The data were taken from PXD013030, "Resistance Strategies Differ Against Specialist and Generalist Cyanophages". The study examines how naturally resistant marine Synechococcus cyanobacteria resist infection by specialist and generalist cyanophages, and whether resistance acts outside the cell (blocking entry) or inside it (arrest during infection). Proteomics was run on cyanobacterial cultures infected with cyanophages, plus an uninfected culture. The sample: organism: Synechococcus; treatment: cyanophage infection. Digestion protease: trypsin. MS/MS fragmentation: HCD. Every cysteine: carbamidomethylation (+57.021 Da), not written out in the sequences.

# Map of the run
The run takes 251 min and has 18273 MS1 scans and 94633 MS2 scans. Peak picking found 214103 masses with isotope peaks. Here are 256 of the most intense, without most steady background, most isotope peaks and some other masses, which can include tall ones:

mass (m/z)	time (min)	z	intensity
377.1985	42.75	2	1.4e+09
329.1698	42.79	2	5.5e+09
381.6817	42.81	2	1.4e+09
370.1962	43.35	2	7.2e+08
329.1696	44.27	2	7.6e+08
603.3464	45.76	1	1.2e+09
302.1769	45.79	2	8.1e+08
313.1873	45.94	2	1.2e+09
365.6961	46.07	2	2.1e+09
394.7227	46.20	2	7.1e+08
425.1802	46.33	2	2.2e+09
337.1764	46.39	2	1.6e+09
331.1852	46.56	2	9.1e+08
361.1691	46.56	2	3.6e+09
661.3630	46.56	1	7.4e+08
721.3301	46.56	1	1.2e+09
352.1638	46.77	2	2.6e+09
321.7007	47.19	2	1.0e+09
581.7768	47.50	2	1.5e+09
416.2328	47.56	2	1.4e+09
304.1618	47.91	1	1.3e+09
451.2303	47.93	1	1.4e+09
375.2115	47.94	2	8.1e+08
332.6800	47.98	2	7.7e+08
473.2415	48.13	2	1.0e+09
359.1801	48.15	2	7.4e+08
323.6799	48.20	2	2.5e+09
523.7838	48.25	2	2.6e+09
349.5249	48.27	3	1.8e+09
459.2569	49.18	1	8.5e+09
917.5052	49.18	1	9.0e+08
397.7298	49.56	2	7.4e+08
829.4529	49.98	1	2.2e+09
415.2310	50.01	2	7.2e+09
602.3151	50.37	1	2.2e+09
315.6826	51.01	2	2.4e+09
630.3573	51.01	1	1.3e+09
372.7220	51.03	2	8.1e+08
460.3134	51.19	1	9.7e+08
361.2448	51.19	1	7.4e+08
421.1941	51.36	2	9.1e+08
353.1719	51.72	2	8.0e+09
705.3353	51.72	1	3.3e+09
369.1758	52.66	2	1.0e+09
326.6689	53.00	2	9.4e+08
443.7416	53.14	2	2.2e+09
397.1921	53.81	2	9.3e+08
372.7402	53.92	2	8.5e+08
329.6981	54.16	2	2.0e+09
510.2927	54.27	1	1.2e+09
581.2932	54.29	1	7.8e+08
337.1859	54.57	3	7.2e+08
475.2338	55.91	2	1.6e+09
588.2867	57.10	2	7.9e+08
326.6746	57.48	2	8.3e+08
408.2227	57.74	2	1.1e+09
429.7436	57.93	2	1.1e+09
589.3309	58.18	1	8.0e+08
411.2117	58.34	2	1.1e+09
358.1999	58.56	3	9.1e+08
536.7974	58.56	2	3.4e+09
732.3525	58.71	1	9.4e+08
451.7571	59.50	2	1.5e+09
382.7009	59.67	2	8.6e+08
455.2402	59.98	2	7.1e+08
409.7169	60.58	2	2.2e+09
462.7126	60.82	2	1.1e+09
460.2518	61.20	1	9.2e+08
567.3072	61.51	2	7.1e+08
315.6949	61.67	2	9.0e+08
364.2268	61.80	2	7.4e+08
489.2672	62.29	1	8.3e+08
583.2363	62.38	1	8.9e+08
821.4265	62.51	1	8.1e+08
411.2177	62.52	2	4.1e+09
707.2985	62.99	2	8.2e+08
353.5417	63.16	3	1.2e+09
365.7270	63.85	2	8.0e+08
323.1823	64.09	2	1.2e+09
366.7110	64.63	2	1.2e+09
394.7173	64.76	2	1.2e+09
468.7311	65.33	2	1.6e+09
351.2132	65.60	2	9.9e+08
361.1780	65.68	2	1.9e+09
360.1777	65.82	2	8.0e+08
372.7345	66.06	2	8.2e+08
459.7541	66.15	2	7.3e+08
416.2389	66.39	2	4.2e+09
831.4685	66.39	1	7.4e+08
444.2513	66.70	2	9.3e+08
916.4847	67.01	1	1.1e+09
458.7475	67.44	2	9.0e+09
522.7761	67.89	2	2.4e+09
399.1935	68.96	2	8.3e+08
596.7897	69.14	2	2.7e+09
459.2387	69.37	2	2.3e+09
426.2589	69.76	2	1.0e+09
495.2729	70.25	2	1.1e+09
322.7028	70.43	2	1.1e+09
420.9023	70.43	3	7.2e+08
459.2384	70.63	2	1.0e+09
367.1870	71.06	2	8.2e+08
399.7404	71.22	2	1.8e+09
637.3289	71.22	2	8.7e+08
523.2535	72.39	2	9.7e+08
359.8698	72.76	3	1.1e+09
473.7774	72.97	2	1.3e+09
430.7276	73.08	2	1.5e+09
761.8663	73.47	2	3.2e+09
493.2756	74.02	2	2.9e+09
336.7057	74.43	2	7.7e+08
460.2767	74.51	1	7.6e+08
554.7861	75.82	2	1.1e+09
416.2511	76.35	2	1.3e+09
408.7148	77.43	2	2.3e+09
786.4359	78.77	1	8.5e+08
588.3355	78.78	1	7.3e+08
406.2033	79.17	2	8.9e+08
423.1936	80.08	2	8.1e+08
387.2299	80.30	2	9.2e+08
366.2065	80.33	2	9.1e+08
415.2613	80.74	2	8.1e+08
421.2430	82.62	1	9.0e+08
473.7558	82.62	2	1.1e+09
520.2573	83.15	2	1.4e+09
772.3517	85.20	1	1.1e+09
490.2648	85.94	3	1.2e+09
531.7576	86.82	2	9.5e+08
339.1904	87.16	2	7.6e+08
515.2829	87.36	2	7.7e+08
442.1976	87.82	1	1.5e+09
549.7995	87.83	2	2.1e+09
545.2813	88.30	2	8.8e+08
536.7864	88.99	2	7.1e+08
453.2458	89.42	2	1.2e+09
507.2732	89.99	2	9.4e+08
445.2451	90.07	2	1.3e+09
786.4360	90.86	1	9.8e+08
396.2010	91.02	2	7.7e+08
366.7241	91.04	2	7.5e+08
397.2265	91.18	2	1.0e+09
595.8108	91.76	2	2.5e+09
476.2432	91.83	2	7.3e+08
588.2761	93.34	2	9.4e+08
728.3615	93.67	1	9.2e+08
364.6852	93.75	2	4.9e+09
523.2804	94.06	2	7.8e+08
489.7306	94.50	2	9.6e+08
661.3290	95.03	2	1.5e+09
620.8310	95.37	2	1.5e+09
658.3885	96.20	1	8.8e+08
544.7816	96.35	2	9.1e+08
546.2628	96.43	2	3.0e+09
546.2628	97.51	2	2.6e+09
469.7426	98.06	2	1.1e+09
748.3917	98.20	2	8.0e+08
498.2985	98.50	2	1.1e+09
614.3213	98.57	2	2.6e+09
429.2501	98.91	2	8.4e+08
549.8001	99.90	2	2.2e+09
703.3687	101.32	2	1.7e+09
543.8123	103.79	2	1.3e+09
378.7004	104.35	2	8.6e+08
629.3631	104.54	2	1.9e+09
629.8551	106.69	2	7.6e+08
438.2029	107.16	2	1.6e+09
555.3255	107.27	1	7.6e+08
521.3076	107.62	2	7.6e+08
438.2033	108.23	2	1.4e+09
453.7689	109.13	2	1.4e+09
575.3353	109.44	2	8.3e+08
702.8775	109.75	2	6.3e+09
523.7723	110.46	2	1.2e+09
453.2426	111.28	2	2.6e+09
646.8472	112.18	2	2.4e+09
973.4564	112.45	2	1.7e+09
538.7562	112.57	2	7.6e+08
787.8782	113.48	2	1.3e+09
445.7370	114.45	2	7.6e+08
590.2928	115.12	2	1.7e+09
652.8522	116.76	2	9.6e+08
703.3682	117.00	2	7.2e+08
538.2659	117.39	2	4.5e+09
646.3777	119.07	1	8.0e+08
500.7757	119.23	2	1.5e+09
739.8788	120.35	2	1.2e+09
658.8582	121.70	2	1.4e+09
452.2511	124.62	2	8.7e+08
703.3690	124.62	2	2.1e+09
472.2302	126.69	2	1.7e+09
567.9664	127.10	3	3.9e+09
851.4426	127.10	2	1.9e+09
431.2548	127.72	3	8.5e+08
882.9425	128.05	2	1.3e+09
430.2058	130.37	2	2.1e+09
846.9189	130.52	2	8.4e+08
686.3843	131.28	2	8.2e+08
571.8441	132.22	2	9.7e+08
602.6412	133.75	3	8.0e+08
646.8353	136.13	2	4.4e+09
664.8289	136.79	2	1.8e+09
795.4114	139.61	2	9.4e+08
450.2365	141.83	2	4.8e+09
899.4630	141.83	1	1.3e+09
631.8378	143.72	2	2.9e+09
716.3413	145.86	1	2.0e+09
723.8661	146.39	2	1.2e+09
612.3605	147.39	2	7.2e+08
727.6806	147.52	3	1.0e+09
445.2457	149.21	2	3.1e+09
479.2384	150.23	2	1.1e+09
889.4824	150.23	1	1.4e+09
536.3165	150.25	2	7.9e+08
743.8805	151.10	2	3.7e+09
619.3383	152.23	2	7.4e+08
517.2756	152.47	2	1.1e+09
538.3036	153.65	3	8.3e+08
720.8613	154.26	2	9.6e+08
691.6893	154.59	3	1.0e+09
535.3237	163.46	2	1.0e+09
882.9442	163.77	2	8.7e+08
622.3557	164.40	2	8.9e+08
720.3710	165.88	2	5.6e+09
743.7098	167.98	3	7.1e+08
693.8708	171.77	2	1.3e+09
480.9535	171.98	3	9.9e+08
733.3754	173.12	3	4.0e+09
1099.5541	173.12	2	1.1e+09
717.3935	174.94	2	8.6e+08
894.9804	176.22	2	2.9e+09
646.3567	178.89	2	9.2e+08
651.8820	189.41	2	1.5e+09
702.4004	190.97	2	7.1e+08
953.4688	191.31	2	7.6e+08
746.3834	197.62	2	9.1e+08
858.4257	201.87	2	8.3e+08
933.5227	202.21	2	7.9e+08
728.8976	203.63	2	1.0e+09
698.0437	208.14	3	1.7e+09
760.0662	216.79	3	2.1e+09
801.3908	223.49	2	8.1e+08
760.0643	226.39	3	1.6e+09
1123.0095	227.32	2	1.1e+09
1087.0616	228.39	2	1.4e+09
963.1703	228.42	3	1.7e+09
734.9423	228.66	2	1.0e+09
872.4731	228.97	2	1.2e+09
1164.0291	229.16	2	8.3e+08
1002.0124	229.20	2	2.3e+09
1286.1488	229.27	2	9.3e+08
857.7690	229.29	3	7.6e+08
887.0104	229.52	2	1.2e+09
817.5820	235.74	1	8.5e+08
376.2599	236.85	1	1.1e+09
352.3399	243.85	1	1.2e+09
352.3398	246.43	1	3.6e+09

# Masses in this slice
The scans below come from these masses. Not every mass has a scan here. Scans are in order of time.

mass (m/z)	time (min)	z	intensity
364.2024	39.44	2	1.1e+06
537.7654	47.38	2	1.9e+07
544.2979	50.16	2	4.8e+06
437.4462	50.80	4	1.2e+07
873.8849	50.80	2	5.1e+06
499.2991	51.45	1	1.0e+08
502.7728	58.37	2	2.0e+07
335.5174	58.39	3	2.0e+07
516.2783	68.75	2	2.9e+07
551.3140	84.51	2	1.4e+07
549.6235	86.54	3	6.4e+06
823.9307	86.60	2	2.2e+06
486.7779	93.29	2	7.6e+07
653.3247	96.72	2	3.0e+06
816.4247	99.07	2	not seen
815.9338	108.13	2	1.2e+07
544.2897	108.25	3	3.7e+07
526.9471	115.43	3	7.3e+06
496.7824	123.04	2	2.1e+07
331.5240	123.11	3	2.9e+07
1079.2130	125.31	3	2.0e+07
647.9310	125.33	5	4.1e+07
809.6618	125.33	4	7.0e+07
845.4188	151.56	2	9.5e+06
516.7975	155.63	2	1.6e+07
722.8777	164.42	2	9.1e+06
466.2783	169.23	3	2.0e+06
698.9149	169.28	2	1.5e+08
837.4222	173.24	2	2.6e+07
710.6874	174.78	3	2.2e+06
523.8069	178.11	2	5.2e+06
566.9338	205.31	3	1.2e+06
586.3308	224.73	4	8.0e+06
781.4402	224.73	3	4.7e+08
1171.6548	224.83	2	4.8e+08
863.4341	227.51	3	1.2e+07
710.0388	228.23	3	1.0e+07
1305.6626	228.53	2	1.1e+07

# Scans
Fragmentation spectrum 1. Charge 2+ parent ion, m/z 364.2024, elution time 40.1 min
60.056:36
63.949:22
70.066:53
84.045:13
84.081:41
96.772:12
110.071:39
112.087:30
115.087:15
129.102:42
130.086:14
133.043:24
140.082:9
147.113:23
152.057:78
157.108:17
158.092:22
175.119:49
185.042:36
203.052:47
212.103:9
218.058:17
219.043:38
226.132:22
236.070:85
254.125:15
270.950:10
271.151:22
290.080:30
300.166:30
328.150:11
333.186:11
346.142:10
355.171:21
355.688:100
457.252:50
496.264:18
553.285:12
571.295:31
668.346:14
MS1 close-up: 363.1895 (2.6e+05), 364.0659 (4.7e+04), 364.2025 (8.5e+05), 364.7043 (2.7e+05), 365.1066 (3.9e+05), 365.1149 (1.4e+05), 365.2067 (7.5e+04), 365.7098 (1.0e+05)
Leading candidate: RPGQGGR
Estimated confidence: 40%
Peak identities: 70.066 immonium P, 84.045 immonium Q-NH3, 112.087 immonium R-NH3, 157.108 y1-H2O, 158.092 y1-NH3, 175.119 y1, 271.151 y3-H2O, 355.688 precursor-NH3 2+, 496.264 b5, 553.285 b6, 571.295 y6

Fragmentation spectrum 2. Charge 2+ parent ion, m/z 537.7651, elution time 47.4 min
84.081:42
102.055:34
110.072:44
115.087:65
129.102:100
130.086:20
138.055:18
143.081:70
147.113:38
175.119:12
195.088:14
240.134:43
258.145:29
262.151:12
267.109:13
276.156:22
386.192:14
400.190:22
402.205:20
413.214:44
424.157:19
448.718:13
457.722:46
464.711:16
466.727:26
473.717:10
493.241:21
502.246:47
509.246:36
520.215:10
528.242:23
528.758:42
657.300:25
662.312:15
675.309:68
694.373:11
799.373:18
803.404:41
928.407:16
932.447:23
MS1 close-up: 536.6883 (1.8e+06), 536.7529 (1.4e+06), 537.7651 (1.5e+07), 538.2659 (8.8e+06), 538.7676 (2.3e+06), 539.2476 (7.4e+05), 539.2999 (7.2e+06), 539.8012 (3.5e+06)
Leading candidate: AAEKFDHEK
Estimated confidence: 99%
Peak identities: 84.081 immonium K-NH3, 102.055 immonium E, 110.072 immonium H, 115.087 a2, 129.102 y1-H2O, 130.086 y1-NH3, 143.081 b2, 147.113 y1, 258.145 y2-H2O, 267.109 int. HE, 276.156 y2, 400.190 b7 2+, 402.205 y6 2+, 413.214 y3, 457.722 y7-H2O 2+, 464.711 b8 2+, 466.727 y7 2+, 493.241 y8-H2O 2+, 502.246 y8 2+, 528.242 y4, 528.758 precursor-H2O 2+, 657.300 y5-H2O, 662.312 b6, 675.309 y5, 799.373 b7, 803.404 y6, 928.407 b8, 932.447 y7

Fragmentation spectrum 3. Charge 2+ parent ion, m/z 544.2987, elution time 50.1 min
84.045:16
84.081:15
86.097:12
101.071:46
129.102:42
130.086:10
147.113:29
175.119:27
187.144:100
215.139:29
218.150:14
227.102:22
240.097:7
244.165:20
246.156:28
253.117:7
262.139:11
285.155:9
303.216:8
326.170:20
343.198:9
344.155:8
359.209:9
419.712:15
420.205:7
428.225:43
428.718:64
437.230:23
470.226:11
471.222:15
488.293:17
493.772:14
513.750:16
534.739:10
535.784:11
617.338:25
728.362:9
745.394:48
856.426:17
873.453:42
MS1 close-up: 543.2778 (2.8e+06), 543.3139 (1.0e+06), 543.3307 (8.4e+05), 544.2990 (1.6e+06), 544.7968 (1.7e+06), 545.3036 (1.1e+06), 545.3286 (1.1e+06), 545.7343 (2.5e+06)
Leading candidate: TLQQEANRK
Estimated confidence: 99%
Peak identities: 84.045 immonium E-H2O, 84.081 immonium K-NH3, 86.097 immonium L/I, 101.071 immonium Q, 129.102 y1-H2O, 130.086 y1-NH3, 147.113 y1, 187.144 a2, 215.139 b2, 303.216 y2, 326.170 b3-NH3, 343.198 b3, 428.225 y7-H2O 2+, 428.718 y7-NH3 2+, 437.230 y7 2+, 488.293 y4, 493.772 y8 2+, 535.784 precursor-NH3 2+, 617.338 y5, 728.362 y6-NH3, 745.394 y6, 856.426 y7-NH3, 873.453 y7

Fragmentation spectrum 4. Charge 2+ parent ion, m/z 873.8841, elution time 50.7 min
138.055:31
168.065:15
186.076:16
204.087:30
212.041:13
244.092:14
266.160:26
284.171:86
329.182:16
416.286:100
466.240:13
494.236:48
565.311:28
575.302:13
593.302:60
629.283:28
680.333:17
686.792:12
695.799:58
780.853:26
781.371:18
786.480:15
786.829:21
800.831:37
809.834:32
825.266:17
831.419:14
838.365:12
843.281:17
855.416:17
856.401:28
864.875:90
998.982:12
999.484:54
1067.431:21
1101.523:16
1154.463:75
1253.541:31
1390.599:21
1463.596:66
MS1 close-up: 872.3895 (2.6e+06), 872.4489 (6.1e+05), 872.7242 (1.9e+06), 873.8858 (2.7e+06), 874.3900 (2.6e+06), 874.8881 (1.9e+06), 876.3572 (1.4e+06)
Leading candidate: GEGIHVSGHGCQEDHK
Estimated confidence: 99%
Peak identities: 244.092 b3, 266.160 y2-H2O, 284.171 y2, 466.240 a5, 494.236 b5, 565.311 a6, 593.302 b6, 680.333 b7, 686.792 y12-H2O 2+, 695.799 y12 2+, 780.853 y14 2+, 800.831 b15 2+, 856.401 b9-H2O, 864.875 precursor-H2O 2+, 1067.431 y9, 1154.463 y10, 1253.541 y11, 1390.599 y12, 1463.596 b14

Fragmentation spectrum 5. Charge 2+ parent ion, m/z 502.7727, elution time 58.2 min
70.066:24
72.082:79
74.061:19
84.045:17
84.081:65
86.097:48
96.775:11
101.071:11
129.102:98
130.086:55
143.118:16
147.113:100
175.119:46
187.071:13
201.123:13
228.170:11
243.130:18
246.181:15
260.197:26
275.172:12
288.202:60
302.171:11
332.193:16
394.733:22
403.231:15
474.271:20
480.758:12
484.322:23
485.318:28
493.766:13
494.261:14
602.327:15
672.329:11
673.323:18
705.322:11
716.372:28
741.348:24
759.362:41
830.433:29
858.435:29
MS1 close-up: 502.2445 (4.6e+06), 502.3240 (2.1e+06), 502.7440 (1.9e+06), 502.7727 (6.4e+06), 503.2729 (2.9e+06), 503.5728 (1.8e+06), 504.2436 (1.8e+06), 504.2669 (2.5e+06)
Leading candidate: TDRGELSVK
Estimated confidence: 98%
Peak identities: 72.082 immonium V, 74.061 a1, 84.045 immonium E-H2O, 84.081 immonium K-NH3, 86.097 immonium L/I, 129.102 y1-H2O, 130.086 y1-NH3, 147.113 y1, 187.071 int. GE, 201.123 int. LS, 228.170 y2-H2O, 246.181 y2, 394.733 y7 2+, 493.766 precursor-H2O 2+, 494.261 precursor-NH3 2+, 672.329 b6, 741.348 b7-H2O, 759.362 b7, 830.433 a8, 858.435 b8

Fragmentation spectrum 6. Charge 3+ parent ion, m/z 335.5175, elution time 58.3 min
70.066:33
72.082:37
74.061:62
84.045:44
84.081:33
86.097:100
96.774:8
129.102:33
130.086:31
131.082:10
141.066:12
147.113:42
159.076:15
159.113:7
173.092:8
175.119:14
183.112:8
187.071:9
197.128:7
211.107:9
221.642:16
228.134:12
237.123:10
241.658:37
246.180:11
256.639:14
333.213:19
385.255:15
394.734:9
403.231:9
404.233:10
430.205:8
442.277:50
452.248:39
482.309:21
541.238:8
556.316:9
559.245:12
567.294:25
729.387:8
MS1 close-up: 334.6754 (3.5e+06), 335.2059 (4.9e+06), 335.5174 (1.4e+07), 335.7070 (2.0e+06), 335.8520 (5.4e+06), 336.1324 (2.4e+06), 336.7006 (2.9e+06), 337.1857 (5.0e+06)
Same neutral mass as scan 5, at another charge and at about the same time. Recurring here: that scan's y1, y2 and y7 2+.
Leading candidate: TDRGELSVK
Estimated confidence: 99%
Peak identities: 72.082 immonium V, 74.061 y1 2+, 84.045 immonium E-H2O, 84.081 immonium K-NH3, 86.097 immonium L/I, 129.102 y1-H2O, 130.086 y1-NH3, 147.113 y1, 159.076 int. GE-CO, 187.071 int. GE, 246.180 y2, 333.213 y3, 394.734 y7 2+, 430.205 b4, 452.248 y8 2+, 541.238 b5-H2O, 559.245 b5

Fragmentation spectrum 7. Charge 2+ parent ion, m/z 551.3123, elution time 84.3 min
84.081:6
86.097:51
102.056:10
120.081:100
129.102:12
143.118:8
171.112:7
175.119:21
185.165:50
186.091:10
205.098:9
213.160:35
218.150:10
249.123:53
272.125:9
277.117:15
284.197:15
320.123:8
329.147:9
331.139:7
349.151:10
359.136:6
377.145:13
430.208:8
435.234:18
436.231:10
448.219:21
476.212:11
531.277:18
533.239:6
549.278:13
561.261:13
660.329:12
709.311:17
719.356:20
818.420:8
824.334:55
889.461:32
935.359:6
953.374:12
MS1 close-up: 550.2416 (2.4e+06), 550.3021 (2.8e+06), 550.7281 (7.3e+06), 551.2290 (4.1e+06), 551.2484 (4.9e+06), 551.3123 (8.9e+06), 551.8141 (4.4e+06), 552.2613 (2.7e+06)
Leading candidate: IVAVSTPTN[Deamidated]AK
Estimated confidence: 95%
Peak identities: 84.081 immonium K-NH3, 86.097 immonium L/I, 129.102 y1-H2O, 185.165 a2, 213.160 b2, 218.150 y2, 284.197 b3, 436.231 y9-H2O 2+, 531.277 y5, 719.356 y7, 818.420 y8, 889.461 y9

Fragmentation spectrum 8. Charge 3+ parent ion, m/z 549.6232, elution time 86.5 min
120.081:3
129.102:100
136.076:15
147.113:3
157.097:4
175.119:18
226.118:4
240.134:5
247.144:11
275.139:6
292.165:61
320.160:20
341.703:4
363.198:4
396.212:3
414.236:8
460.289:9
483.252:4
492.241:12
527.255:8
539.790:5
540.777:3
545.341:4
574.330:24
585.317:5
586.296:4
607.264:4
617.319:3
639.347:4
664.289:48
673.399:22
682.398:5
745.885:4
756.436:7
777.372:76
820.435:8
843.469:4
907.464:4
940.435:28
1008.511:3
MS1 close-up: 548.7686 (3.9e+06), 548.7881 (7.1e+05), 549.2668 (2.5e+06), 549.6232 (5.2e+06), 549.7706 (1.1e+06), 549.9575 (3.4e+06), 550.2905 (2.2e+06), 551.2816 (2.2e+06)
Leading candidate: GVKEPQTSM[Oxidation]VNSVVR
Estimated confidence: 99%
Peak identities: 129.102 a2, 157.097 b2, 175.119 y1, 247.144 b5-H2O 2+, 414.236 b4, 460.289 y4, 574.330 y5, 585.317 y11-CH4SO 2+, 617.319 y11 2+, 639.347 b6, 673.399 y6, 745.885 y13 2+, 756.436 y7-CH4SO, 820.435 y7, 843.469 y8-CH4SO, 907.464 y8, 1008.511 y9

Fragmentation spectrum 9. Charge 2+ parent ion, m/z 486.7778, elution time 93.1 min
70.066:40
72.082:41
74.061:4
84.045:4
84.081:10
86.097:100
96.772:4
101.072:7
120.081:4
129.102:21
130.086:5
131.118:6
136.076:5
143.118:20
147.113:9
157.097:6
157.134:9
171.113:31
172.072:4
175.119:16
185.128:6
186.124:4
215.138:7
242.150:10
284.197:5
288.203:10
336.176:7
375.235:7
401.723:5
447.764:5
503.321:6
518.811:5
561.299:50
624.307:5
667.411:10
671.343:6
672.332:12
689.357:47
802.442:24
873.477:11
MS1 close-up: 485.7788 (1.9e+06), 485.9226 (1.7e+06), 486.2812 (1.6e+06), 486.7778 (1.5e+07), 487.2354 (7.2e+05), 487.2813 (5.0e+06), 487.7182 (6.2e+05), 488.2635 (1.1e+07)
Leading candidate: VAIQGESLR
Estimated confidence: 99%
Peak identities: 72.082 immonium V, 84.045 immonium E-H2O, 86.097 immonium L/I, 101.072 immonium Q, 143.118 a2, 157.134 int. AI-CO, 171.113 b2, 175.119 y1, 185.128 int. AI, 242.150 int. IQ, 284.197 b3, 288.203 y2, 336.176 y6-H2O 2+, 375.235 y3, 401.723 y7 2+, 561.299 y5, 671.343 y6-H2O, 672.332 y6-NH3, 689.357 y6, 802.442 y7, 873.477 y8

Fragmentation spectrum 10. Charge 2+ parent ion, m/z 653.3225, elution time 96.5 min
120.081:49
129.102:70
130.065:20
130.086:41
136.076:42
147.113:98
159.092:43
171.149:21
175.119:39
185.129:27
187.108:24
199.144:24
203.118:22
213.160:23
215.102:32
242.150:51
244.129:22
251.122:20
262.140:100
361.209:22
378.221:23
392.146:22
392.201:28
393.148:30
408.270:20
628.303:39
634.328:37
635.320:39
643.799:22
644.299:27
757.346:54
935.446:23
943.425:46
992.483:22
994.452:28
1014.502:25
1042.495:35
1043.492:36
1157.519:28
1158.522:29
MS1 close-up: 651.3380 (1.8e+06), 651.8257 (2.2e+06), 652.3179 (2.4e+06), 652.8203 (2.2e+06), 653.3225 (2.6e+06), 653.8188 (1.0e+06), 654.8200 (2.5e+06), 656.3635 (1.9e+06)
Leading candidate: AVRGEDEWVDK as its M+2 isotope
Estimated confidence: 99%
Peak identities: 129.102 y1-H2O, 130.086 y1-NH3, 147.113 y1, 159.092 immonium W, 244.129 y2-H2O, 262.140 y2, 361.209 y3, 628.303 b6, 643.799 precursor-NH3 2+, 644.299 precursor-NH3 2+ isotope, 757.346 b7, 943.425 b8, 1014.502 a9, 1042.495 b9, 1043.492 b9 isotope, 1157.519 b10, 1158.522 b10 isotope

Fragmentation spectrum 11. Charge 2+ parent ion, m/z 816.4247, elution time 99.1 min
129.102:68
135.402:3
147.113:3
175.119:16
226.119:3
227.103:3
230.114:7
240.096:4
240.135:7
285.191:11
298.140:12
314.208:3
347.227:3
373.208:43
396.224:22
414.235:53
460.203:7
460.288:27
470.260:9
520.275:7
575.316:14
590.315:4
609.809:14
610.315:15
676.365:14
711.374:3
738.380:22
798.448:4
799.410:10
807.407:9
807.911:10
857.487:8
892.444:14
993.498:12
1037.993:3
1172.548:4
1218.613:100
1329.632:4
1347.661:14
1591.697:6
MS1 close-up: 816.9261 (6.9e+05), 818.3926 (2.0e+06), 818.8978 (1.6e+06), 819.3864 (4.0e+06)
Compared with scan 8, the neutral mass is about 15.01 Da lighter. The peaks in common include scan 8's b4, y1 and y4. Shifted by that mass, divided by the ion's charge: scan 8's y8 to 892.444, y9 to 993.498, y11 2+ to 609.809, y13 2+ to 738.380.
Leading candidate: GVKEPQTSMVN[Deamidated]SVVR
Estimated confidence: 99%
Peak identities: 129.102 a2, 175.119 y1, 226.119 int. PQ, 227.103 int. EP, 230.114 int. QT, 285.191 b3, 396.224 b4-H2O, 414.235 b4, 460.288 y4, 575.316 y5, 609.809 y11 2+, 610.315 y11 2+ isotope, 738.380 y13 2+, 807.407 precursor-H2O 2+, 807.911 precursor-NH3 2+, 892.444 y8, 993.498 y9, 1172.548 b11, 1218.613 y11, 1329.632 y12-H2O, 1347.661 y12

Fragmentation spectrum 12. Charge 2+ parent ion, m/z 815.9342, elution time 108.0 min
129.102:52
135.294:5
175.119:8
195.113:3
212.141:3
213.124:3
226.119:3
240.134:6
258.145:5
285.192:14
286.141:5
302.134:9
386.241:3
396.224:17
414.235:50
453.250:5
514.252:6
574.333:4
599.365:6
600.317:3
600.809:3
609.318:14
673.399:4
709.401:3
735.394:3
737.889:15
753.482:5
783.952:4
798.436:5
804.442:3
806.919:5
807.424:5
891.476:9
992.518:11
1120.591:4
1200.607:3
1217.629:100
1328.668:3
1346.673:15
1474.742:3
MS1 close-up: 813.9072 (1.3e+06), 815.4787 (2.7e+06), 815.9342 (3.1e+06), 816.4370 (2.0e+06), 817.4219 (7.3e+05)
Against scan 11, this peptide measures about 0.98 Da lighter. The peaks in common include scan 11's b3, b4 and y1. Moved by the same mass, divided by the ion's charge: that scan's y5 to 574.333, y8 to 891.476, y9 to 992.518, y11 to 1217.629, y11 2+ to 609.318.
Leading candidate: GVKEPQTSMVNSVVR
Estimated confidence: 99%
Peak identities: 129.102 a2, 175.119 y1, 226.119 int. PQ, 240.134 int. KE-H2O, 258.145 int. KE, 285.192 b3, 386.241 a4, 396.224 b4-H2O, 414.235 b4, 574.333 y5, 600.317 y11-H2O 2+, 600.809 y11-NH3 2+, 609.318 y11 2+, 673.399 y6, 737.889 y13 2+, 804.442 y7, 807.424 precursor-NH3 2+, 891.476 y8, 992.518 y9, 1200.607 y11-NH3, 1217.629 y11, 1328.668 y12-H2O, 1346.673 y12

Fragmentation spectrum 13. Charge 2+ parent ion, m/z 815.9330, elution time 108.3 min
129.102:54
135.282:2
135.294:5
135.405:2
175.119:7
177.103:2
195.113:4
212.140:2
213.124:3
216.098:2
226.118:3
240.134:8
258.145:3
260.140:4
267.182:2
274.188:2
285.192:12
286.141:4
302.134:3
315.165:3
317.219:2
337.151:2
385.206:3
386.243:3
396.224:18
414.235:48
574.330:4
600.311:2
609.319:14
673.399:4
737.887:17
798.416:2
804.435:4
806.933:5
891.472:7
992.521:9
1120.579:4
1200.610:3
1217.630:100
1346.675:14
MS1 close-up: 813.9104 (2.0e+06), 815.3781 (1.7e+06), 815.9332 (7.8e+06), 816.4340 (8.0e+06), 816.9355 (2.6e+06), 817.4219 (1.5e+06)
Same precursor as scan 12 and at about the same time. Shared peaks include that scan's y6, y7, y8, y9, y11, y11 2+, y12 and y13 2+.
Leading candidate: GVKEPQTSMVNSVVR
Estimated confidence: 99%
Peak identities: 129.102 a2, 175.119 y1, 226.118 int. PQ, 240.134 int. KE-H2O, 258.145 int. KE, 267.182 b3-H2O, 274.188 y2, 285.192 b3, 396.224 b4-H2O, 414.235 b4, 574.330 y5, 600.311 y11-H2O 2+, 609.319 y11 2+, 673.399 y6, 737.887 y13 2+, 804.435 y7, 806.933 precursor-H2O 2+, 891.472 y8, 992.521 y9, 1120.579 y10, 1200.610 y11-NH3, 1217.630 y11, 1346.675 y12

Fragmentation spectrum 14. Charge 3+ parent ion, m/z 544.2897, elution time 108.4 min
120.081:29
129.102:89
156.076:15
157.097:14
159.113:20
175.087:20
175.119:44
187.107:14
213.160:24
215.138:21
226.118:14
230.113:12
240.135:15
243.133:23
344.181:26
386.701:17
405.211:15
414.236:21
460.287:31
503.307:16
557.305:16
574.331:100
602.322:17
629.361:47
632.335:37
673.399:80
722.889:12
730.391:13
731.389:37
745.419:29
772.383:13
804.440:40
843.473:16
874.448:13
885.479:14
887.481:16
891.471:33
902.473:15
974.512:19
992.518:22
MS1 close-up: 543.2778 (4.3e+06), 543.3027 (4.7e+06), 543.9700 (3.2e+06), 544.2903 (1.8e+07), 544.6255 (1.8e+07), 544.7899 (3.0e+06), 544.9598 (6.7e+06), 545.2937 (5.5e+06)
Same neutral mass as scan 13, in a different charge state and at about the same time. Shared peaks include scan 13's b4, y1, y5, y6, y7, y8 and y9.
Leading candidate: GVKEPQTSMVNSVVR
Estimated confidence: 99%
Peak identities: 129.102 a2, 157.097 b2, 159.113 int. SV-CO, 175.119 y1, 187.107 int. SV, 226.118 int. PQ, 230.113 int. QT, 405.211 b8-H2O 2+, 414.236 b4, 460.287 y4, 557.305 y5-NH3, 574.331 y5, 673.399 y6, 804.440 y7, 874.448 y8-NH3, 891.471 y8, 974.512 y9-H2O, 992.518 y9

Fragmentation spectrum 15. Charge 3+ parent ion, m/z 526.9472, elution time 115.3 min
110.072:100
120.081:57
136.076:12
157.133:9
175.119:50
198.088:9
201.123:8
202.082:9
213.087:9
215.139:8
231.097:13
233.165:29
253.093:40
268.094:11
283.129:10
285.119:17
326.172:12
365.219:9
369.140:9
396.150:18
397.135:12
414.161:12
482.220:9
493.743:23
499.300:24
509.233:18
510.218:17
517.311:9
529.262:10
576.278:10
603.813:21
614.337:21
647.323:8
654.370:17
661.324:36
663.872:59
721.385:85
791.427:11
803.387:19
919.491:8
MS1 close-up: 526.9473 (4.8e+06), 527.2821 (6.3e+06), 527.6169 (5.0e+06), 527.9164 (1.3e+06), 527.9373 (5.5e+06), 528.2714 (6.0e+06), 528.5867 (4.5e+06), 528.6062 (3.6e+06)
Leading candidate: HDVTEPIRLEVDR
Estimated confidence: 90%
Peak identities: 110.072 immonium H, 175.119 y1, 201.123 int. VT, 213.087 int. TE-H2O, 231.097 int. TE, 253.093 b2, 614.337 y10 2+, 663.872 y11 2+, 721.385 y12 2+
Looks chimeric with: FIDGMVQHHTGALR, 3+, precursor 527.94. Ions: 517.311 y5, 654.370 y6, 791.427 y7, 919.491 y8

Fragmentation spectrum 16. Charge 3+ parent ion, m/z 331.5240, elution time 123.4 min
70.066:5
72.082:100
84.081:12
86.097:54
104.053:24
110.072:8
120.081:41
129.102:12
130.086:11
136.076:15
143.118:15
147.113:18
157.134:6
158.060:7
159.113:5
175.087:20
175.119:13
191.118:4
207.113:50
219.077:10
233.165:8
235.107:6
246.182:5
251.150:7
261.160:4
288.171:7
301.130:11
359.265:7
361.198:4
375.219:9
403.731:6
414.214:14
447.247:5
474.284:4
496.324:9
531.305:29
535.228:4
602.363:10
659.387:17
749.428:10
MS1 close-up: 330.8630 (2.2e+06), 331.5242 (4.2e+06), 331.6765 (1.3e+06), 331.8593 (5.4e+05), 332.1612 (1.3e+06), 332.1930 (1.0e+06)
Leading candidate: VSFYHLVK
Estimated confidence: 99%
Peak identities: 72.082 immonium V, 84.081 immonium K-NH3, 86.097 immonium L/I, 110.072 immonium H, 120.081 immonium F, 129.102 y1-H2O, 130.086 y1-NH3, 136.076 immonium Y, 147.113 y1, 159.113 a2, 207.113 int. SF-CO, 235.107 int. SF, 246.182 y2, 251.150 int. HL, 301.130 int. YH, 359.265 y3, 403.731 y6 2+, 414.214 int. YHL, 447.247 y7 2+, 496.324 y4, 535.228 int. SFYH, 659.387 y5

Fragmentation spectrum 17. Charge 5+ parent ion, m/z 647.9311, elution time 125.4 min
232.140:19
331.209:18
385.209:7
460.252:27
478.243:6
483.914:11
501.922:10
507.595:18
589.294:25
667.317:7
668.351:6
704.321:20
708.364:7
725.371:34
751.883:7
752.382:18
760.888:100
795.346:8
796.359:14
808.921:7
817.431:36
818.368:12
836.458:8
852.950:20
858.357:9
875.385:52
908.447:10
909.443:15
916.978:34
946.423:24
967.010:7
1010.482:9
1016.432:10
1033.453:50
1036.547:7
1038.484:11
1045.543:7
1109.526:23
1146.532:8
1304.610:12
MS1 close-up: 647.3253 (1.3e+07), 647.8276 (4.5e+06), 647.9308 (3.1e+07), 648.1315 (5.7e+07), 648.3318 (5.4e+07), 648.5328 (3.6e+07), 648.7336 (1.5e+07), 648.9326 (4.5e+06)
Leading candidate: KIEEHAKPISDSNAIAQVGTISAGNDEEVGR
Estimated confidence: 99%
Peak identities: 232.140 y2, 331.209 y3, 460.252 y4, 483.914 b13 3+, 507.595 b14 3+, 589.294 y5, 668.351 b12 2+, 704.321 y6, 708.364 b6, 725.371 b13 2+, 751.883 b14-H2O 2+, 752.382 b14-NH3 2+, 760.888 b14 2+, 808.921 b15-NH3 2+, 817.431 b15 2+, 818.368 y7, 836.458 b7, 852.950 b16 2+, 858.357 y8-NH3, 875.385 y8, 916.978 b17 2+, 946.423 y9, 1016.432 y10-NH3, 1033.453 y10, 1036.547 b20-H2O 2+, 1045.543 b20 2+, 1146.532 y11, 1304.610 y13

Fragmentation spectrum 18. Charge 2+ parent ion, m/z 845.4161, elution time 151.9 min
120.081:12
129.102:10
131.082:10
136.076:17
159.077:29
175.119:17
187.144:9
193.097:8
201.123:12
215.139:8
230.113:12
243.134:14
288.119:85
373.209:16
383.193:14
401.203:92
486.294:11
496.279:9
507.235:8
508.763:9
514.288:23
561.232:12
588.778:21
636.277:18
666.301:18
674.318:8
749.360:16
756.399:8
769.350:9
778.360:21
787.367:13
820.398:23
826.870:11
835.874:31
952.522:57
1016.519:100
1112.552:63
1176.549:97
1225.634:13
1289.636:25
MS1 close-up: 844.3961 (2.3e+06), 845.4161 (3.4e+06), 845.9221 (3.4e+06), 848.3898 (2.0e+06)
Leading candidate: SAELICPVAIEQGM[Oxidation]R
Estimated confidence: 99%
Peak identities: 131.082 a2, 159.077 b2, 175.119 y1, 215.139 int. EL-CO, 243.134 int. EL, 288.119 b3, 373.209 a4, 383.193 b4-H2O, 401.203 b4, 486.294 a5, 496.279 b5-H2O, 507.235 y4, 508.763 y9 2+, 514.288 b5, 588.778 y10 2+, 636.277 y5, 674.318 b6, 749.360 y6, 756.399 y7-CH4SO, 820.398 y7, 952.522 y9-CH4SO, 1016.519 y9, 1112.552 y10-CH4SO, 1176.549 y10, 1225.634 y11-CH4SO, 1289.636 y11

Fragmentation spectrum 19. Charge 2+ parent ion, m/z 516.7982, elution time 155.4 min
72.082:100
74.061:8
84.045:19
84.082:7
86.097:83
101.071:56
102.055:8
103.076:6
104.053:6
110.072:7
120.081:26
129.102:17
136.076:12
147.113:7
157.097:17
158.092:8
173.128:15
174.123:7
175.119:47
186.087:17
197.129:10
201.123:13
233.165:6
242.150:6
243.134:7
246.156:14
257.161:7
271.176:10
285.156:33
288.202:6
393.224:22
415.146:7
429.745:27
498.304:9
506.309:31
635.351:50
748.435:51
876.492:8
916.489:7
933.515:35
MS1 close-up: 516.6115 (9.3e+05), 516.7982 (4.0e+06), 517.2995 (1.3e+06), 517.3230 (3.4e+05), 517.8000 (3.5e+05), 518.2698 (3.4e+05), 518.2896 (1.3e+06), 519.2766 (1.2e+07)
Leading candidate: VGQIELFAR
Estimated confidence: 50%
Close rivals: VGQLELFAR (50%)
Peak identities (first sequence): 72.082 immonium V, 84.045 immonium E-H2O, 86.097 immonium L/I, 101.071 immonium Q, 102.055 immonium E, 120.081 immonium F, 129.102 a2, 157.097 b2, 158.092 y1-NH3, 175.119 y1, 186.087 int. GQ, 242.150 int. QI, 243.134 int. IE, 246.156 y2, 257.161 a3, 285.156 b3, 393.224 y3, 429.745 y7-H2O 2+, 506.309 y4, 635.351 y5, 748.435 y6, 876.492 y7, 916.489 y8-NH3, 933.515 y8

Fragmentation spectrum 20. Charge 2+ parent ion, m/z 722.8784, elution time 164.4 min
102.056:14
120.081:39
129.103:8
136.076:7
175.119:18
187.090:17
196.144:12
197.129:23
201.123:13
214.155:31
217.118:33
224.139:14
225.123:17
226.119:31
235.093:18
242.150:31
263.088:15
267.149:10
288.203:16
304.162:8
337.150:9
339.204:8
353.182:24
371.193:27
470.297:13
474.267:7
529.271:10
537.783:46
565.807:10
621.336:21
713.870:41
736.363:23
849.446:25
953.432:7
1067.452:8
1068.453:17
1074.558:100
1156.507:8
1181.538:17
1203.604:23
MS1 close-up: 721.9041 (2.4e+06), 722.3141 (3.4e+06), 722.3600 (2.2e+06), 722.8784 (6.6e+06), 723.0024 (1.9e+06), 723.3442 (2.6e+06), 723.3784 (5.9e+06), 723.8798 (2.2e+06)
Leading candidate: QLEPQLDFAVER
Estimated confidence: 99%
Peak identities: 102.056 immonium E, 120.081 immonium F, 175.119 y1, 214.155 a2, 224.139 b2-H2O, 225.123 b2-NH3, 226.119 int. PQ, 242.150 b2, 304.162 y2, 339.204 int. PQL, 353.182 b3-H2O, 371.193 b3, 474.267 y4, 529.271 y9-NH3 2+, 537.783 y9 2+, 621.336 y5, 713.870 precursor-H2O 2+, 736.363 y6, 849.446 y7, 1074.558 y9, 1203.604 y10

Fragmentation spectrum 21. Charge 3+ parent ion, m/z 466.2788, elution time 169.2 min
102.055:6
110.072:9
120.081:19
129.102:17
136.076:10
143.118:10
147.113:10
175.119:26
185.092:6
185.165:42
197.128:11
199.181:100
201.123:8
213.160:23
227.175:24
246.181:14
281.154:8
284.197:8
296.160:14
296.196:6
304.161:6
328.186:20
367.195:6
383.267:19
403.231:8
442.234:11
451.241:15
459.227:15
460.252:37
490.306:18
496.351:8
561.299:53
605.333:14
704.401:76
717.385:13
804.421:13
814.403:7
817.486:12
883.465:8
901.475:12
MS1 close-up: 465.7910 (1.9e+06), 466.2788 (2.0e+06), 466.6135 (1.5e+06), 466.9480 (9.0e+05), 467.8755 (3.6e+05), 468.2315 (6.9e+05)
Leading candidate: LVIGIPSGVTGVER
Estimated confidence: 99%
Peak identities: 102.055 immonium E, 175.119 y1, 185.092 int. PS, 185.165 a2, 201.123 int. VT, 213.160 b2, 281.154 y5 2+, 284.197 int. IGI, 304.161 y2, 383.267 b4, 403.231 y3, 451.241 y9 2+, 460.252 y4, 496.351 b5, 561.299 y5, 717.385 y7, 804.421 y8, 883.465 y9-H2O, 901.475 y9

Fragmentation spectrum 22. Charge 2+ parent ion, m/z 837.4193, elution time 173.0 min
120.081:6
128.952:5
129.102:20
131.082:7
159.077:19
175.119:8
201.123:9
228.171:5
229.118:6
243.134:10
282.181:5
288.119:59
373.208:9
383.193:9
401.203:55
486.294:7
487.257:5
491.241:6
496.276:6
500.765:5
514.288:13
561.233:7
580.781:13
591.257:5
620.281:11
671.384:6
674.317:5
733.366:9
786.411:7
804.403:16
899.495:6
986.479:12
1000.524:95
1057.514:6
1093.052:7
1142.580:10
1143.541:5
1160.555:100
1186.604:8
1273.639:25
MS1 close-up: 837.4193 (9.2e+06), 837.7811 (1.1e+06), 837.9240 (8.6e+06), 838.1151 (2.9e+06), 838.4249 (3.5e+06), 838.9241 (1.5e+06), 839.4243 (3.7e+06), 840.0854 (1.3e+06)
Against scan 18, the neutral mass is about 15.99 Da lighter. Recurring here: scan 18's b2, b3, b4, b5, b6 and y1. Moved by the same mass: scan 18's y4 to 491.241, y5 to 620.281, y6 to 733.366, y7 to 804.403, y9 to 1000.524.
Leading candidate: SAELICPVAIEQGMR
Estimated confidence: 99%
Peak identities: 131.082 a2, 159.077 b2, 175.119 y1, 243.134 int. EL, 288.119 b3, 373.208 a4, 383.193 b4-H2O, 401.203 b4, 486.294 a5, 491.241 y4, 496.276 b5-H2O, 500.765 y9 2+, 514.288 b5, 580.781 y10 2+, 620.281 y5, 674.317 b6, 733.366 y6, 804.403 y7, 1000.524 y9, 1160.555 y10, 1273.639 y11

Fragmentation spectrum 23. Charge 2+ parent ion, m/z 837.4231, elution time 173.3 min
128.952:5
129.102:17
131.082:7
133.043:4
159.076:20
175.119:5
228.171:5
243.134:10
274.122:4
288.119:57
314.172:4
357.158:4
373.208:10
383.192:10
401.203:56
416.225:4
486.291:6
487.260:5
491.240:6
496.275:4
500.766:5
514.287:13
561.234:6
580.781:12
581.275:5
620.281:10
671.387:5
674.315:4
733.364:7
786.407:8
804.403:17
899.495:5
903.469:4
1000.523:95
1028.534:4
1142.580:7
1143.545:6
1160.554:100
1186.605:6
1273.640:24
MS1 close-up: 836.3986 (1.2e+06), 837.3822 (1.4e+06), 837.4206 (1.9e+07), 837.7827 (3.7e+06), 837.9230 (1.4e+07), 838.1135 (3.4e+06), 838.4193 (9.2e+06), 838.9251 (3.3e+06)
Same precursor as scan 22 and at about the same time. The peaks in common include scan 22's y5, y6, y7, y9, y9 2+, y10, y10 2+ and y11.
Leading candidate: SAELICPVAIEQGMR
Estimated confidence: 99%
Peak identities: 131.082 a2, 133.043 immonium C(cam), 159.076 b2, 175.119 y1, 243.134 int. EL, 274.122 int. IC, 288.119 b3, 314.172 int. AEL, 357.158 int. CPV, 373.208 a4, 383.192 b4-H2O, 401.203 b4, 486.291 a5, 491.240 y4, 496.275 b5-H2O, 500.766 y9 2+, 514.287 b5, 580.781 y10 2+, 620.281 y5, 674.315 b6, 733.364 y6, 804.403 y7, 903.469 y8, 1000.523 y9, 1160.554 y10, 1273.640 y11

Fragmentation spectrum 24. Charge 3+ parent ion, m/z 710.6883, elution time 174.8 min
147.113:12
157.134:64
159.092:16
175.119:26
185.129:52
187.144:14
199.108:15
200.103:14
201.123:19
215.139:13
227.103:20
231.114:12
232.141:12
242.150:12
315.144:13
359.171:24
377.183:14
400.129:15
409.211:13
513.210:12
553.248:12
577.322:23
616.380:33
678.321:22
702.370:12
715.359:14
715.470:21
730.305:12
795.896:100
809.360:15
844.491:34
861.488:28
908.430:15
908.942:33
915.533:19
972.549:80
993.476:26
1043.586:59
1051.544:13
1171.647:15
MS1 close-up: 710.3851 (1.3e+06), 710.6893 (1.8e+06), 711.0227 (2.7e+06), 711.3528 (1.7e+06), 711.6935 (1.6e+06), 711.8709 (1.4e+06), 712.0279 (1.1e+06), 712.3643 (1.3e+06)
Leading candidate: not identified

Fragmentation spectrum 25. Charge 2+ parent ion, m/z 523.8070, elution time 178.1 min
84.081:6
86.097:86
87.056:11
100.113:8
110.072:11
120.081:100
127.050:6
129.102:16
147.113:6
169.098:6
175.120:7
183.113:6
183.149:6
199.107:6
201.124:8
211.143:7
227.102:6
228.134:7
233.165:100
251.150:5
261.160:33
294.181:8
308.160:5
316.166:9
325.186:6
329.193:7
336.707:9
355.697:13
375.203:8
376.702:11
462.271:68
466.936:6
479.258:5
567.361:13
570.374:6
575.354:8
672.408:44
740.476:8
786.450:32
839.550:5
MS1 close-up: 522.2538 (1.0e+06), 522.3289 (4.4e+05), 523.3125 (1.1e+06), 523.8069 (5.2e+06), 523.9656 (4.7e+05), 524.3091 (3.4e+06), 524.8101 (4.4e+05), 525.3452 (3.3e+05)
Leading candidate: FLNPIPAFK
Estimated confidence: 99%
Peak identities: 84.081 immonium K-NH3, 86.097 immonium L/I, 87.056 immonium N, 120.081 immonium F, 129.102 y1-H2O, 147.113 y1, 169.098 int. PA, 183.149 int. PI-CO, 211.143 int. PI, 228.134 int. LN, 233.165 a2, 261.160 b2, 294.181 y2, 316.166 int. PAF, 325.186 int. LNP, 336.707 y6 2+, 375.203 b3, 462.271 y4, 575.354 y5, 672.408 y6, 786.450 y7

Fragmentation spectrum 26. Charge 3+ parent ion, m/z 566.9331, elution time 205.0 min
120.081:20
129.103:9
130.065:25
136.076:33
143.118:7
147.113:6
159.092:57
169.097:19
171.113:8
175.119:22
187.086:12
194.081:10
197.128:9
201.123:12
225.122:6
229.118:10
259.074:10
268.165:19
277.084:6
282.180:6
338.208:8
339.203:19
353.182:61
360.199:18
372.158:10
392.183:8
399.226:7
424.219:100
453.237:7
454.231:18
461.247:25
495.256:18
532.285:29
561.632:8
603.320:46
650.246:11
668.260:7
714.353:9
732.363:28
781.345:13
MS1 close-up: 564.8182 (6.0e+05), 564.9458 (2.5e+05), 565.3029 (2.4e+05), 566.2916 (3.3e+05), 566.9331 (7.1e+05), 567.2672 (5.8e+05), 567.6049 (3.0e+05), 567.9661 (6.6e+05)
Leading candidate: EM[Oxidation]IYDLWEAATGQR
Estimated confidence: 99%
Peak identities: 136.076 immonium Y, 159.092 immonium W, 175.119 y1, 201.123 int. DL-CO, 229.118 int. DL, 259.074 b2-H2O, 277.084 b2, 360.199 y3, 372.158 b3-H2O, 392.183 int. IYD, 461.247 y4, 532.285 y5, 603.320 y6, 650.246 b5-H2O, 668.260 b5, 714.353 y7-H2O, 732.363 y7, 781.345 b6

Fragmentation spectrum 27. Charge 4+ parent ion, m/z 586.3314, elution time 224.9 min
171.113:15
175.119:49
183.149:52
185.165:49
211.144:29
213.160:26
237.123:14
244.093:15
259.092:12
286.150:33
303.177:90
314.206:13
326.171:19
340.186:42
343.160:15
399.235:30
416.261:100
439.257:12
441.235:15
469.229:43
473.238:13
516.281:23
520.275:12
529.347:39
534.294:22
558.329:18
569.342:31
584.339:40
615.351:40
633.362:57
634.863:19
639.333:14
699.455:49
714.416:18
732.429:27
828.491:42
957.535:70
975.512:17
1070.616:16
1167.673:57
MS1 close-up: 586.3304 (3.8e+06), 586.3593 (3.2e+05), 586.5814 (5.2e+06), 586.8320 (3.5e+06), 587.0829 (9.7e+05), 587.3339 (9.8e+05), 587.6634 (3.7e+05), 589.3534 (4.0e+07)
Leading candidate: none found

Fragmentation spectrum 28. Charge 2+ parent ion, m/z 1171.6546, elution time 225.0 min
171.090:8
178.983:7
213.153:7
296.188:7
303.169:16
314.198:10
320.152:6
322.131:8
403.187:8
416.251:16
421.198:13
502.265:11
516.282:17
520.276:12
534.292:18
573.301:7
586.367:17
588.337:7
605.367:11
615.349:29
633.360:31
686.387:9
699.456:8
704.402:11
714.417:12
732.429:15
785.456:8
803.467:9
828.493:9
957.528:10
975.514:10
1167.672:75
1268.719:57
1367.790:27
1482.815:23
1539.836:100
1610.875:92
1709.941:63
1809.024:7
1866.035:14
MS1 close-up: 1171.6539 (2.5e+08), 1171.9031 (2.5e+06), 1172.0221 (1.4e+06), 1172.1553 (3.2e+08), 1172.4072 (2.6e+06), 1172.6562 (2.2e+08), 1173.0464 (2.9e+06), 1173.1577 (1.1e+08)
Leading candidate: LVTYGVVAGDVTPIEEIGVIGAR[Methyl]
Estimated confidence: 80%
Peak identities: 516.282 b5-H2O, 534.292 b5, 586.367 y6, 605.367 a6, 615.349 b6-H2O, 633.360 b6, 699.456 y7, 714.417 b7-H2O, 732.429 b7, 785.456 b8-H2O, 803.467 b8, 828.493 y8, 957.528 y9, 975.514 b10, 1167.672 y11, 1268.719 y12, 1367.790 y13, 1482.815 y14, 1539.836 y15, 1610.875 y16, 1709.941 y17, 1809.024 y18, 1866.035 y19

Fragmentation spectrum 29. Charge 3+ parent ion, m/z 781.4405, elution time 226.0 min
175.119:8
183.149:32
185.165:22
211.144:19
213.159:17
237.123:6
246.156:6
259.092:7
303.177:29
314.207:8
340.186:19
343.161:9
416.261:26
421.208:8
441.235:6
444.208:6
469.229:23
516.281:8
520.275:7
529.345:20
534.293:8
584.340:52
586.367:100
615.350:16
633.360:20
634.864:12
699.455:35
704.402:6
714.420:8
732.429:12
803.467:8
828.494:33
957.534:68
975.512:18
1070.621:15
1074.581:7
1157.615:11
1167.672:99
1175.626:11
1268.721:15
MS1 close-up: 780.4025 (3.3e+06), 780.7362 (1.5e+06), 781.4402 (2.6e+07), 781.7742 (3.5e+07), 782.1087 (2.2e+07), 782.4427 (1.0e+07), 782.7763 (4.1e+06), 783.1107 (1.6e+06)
Leading candidate: no reliable match

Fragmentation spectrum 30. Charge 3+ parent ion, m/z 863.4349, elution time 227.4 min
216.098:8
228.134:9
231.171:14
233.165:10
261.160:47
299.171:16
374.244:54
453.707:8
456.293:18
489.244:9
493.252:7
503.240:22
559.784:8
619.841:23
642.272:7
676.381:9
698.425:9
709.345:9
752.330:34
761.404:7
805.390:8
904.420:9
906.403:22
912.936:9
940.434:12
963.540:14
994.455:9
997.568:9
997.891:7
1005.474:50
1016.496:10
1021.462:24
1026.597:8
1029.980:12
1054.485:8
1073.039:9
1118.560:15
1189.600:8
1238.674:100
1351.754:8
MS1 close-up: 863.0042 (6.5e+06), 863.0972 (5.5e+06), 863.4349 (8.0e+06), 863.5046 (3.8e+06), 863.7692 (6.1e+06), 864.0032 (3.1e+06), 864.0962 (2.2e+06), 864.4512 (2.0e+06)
Leading candidate: ANHGISGDPGVIANNYIDYAIN[Deamidated]ALI as its M+2 isotope
Estimated confidence: 70%
Close rivals: ANHGISGDPGVIANN[Deamidated]YIDYAINALI as its M+2 isotope (5%); ANHGISGDPGVIAN[Deamidated]NYIDYAINALI as its M+2 isotope (5%)
Peak identities (first sequence): 299.171 int. IAN, 453.707 b10 2+, 493.252 b5, 503.240 b11 2+, 559.784 b12 2+, 709.345 b15 2+, 752.330 b8, 761.404 y7-NH3, 906.403 b10, 1005.474 b11, 1118.560 b12, 1189.600 b13

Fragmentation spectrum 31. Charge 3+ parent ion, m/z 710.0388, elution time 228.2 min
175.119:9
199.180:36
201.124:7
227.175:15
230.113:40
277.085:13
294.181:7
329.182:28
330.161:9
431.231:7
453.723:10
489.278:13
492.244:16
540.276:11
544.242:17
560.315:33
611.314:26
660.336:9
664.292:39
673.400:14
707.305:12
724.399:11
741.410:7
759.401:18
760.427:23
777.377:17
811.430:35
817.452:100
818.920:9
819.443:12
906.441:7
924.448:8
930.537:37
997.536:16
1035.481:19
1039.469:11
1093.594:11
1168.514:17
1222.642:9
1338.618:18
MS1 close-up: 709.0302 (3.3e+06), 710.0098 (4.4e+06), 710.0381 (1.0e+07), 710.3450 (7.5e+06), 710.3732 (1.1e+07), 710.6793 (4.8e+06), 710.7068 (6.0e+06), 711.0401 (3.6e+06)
Leading candidate: LSNVAVDAVFDSVSIATTYR
Estimated confidence: 90%
Peak identities: 175.119 y1, 201.124 b2, 540.276 y4, 611.314 y5, 724.399 y6, 811.430 y7, 997.536 y9

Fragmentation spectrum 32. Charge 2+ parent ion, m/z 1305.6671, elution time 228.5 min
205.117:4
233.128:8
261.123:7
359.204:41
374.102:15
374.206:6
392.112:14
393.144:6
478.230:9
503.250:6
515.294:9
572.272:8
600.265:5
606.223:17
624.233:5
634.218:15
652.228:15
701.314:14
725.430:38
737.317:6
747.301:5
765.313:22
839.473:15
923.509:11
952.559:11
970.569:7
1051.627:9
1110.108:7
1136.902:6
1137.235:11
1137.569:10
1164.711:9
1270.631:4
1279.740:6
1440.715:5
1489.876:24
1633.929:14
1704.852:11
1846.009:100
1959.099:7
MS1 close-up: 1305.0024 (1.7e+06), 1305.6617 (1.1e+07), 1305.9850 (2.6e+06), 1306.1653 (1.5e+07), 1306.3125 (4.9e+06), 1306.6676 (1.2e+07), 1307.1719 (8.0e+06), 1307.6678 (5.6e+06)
Leading candidate: EDMPYLPDGTPIDIVLNPLGVPSR as its M+2 isotope
Estimated confidence: 45%
Close rivals: EDMPYLPDGTPLDIVLNPLGVPSR as its M+2 isotope (45%)
Peak identities (first sequence): 359.204 y3, 374.206 int. PYL, 515.294 y5, 725.430 y7, 839.473 y8, 952.559 y9, 1051.627 y10, 1164.711 y11, 1279.740 y12, 1489.876 y14

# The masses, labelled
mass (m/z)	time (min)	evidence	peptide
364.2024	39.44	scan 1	RPGQGGR (only a guess)
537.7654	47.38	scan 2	AAEKFDHEK
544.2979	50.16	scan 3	TLQQEANRK
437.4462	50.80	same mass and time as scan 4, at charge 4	GEGIHVSGHGCQEDHK
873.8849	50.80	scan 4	GEGIHVSGHGCQEDHK
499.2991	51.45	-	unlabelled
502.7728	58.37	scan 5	TDRGELSVK
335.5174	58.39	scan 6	TDRGELSVK
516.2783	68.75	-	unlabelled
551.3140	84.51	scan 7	IVAVSTPTN[Deamidated]AK
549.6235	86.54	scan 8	GVKEPQTSM[Oxidation]VNSVVR
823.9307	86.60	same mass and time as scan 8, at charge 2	GVKEPQTSM[Oxidation]VNSVVR
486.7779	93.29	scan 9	VAIQGESLR
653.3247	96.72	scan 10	AVRGEDEWVDK as its M+2 isotope
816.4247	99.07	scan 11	GVKEPQTSMVN[Deamidated]SVVR
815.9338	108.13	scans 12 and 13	GVKEPQTSMVNSVVR
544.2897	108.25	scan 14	GVKEPQTSMVNSVVR
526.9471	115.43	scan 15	HDVTEPIRLEVDR
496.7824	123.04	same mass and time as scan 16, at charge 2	VSFYHLVK
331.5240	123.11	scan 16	VSFYHLVK
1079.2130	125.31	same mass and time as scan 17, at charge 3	KIEEHAKPISDSNAIAQVGTISAGNDEEVGR
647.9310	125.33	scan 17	KIEEHAKPISDSNAIAQVGTISAGNDEEVGR
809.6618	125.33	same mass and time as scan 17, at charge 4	KIEEHAKPISDSNAIAQVGTISAGNDEEVGR
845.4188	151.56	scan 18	SAELICPVAIEQGM[Oxidation]R
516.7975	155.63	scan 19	VGQIELFAR (I or L uncertain)
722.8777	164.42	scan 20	QLEPQLDFAVER
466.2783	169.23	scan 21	LVIGIPSGVTGVER
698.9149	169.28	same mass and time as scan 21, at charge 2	LVIGIPSGVTGVER
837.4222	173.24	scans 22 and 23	SAELICPVAIEQGMR
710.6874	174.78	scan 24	unlabelled
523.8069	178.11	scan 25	FLNPIPAFK
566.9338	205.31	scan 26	EM[Oxidation]IYDLWEAATGQR
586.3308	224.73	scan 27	unlabelled
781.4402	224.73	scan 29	unlabelled
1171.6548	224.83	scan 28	LVTYGVVAGDVTPIEEIGVIGAR[Methyl] (uncertain)
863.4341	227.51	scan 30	ANHGISGDPGVIANNYIDYAIN[Deamidated]ALI as its M+2 isotope (uncertain)
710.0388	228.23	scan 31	LSNVAVDAVFDSVSIATTYR
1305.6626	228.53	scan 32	EDMPYLPDGTPIDIVLNPLGVPSR as its M+2 isotope (I or L uncertain)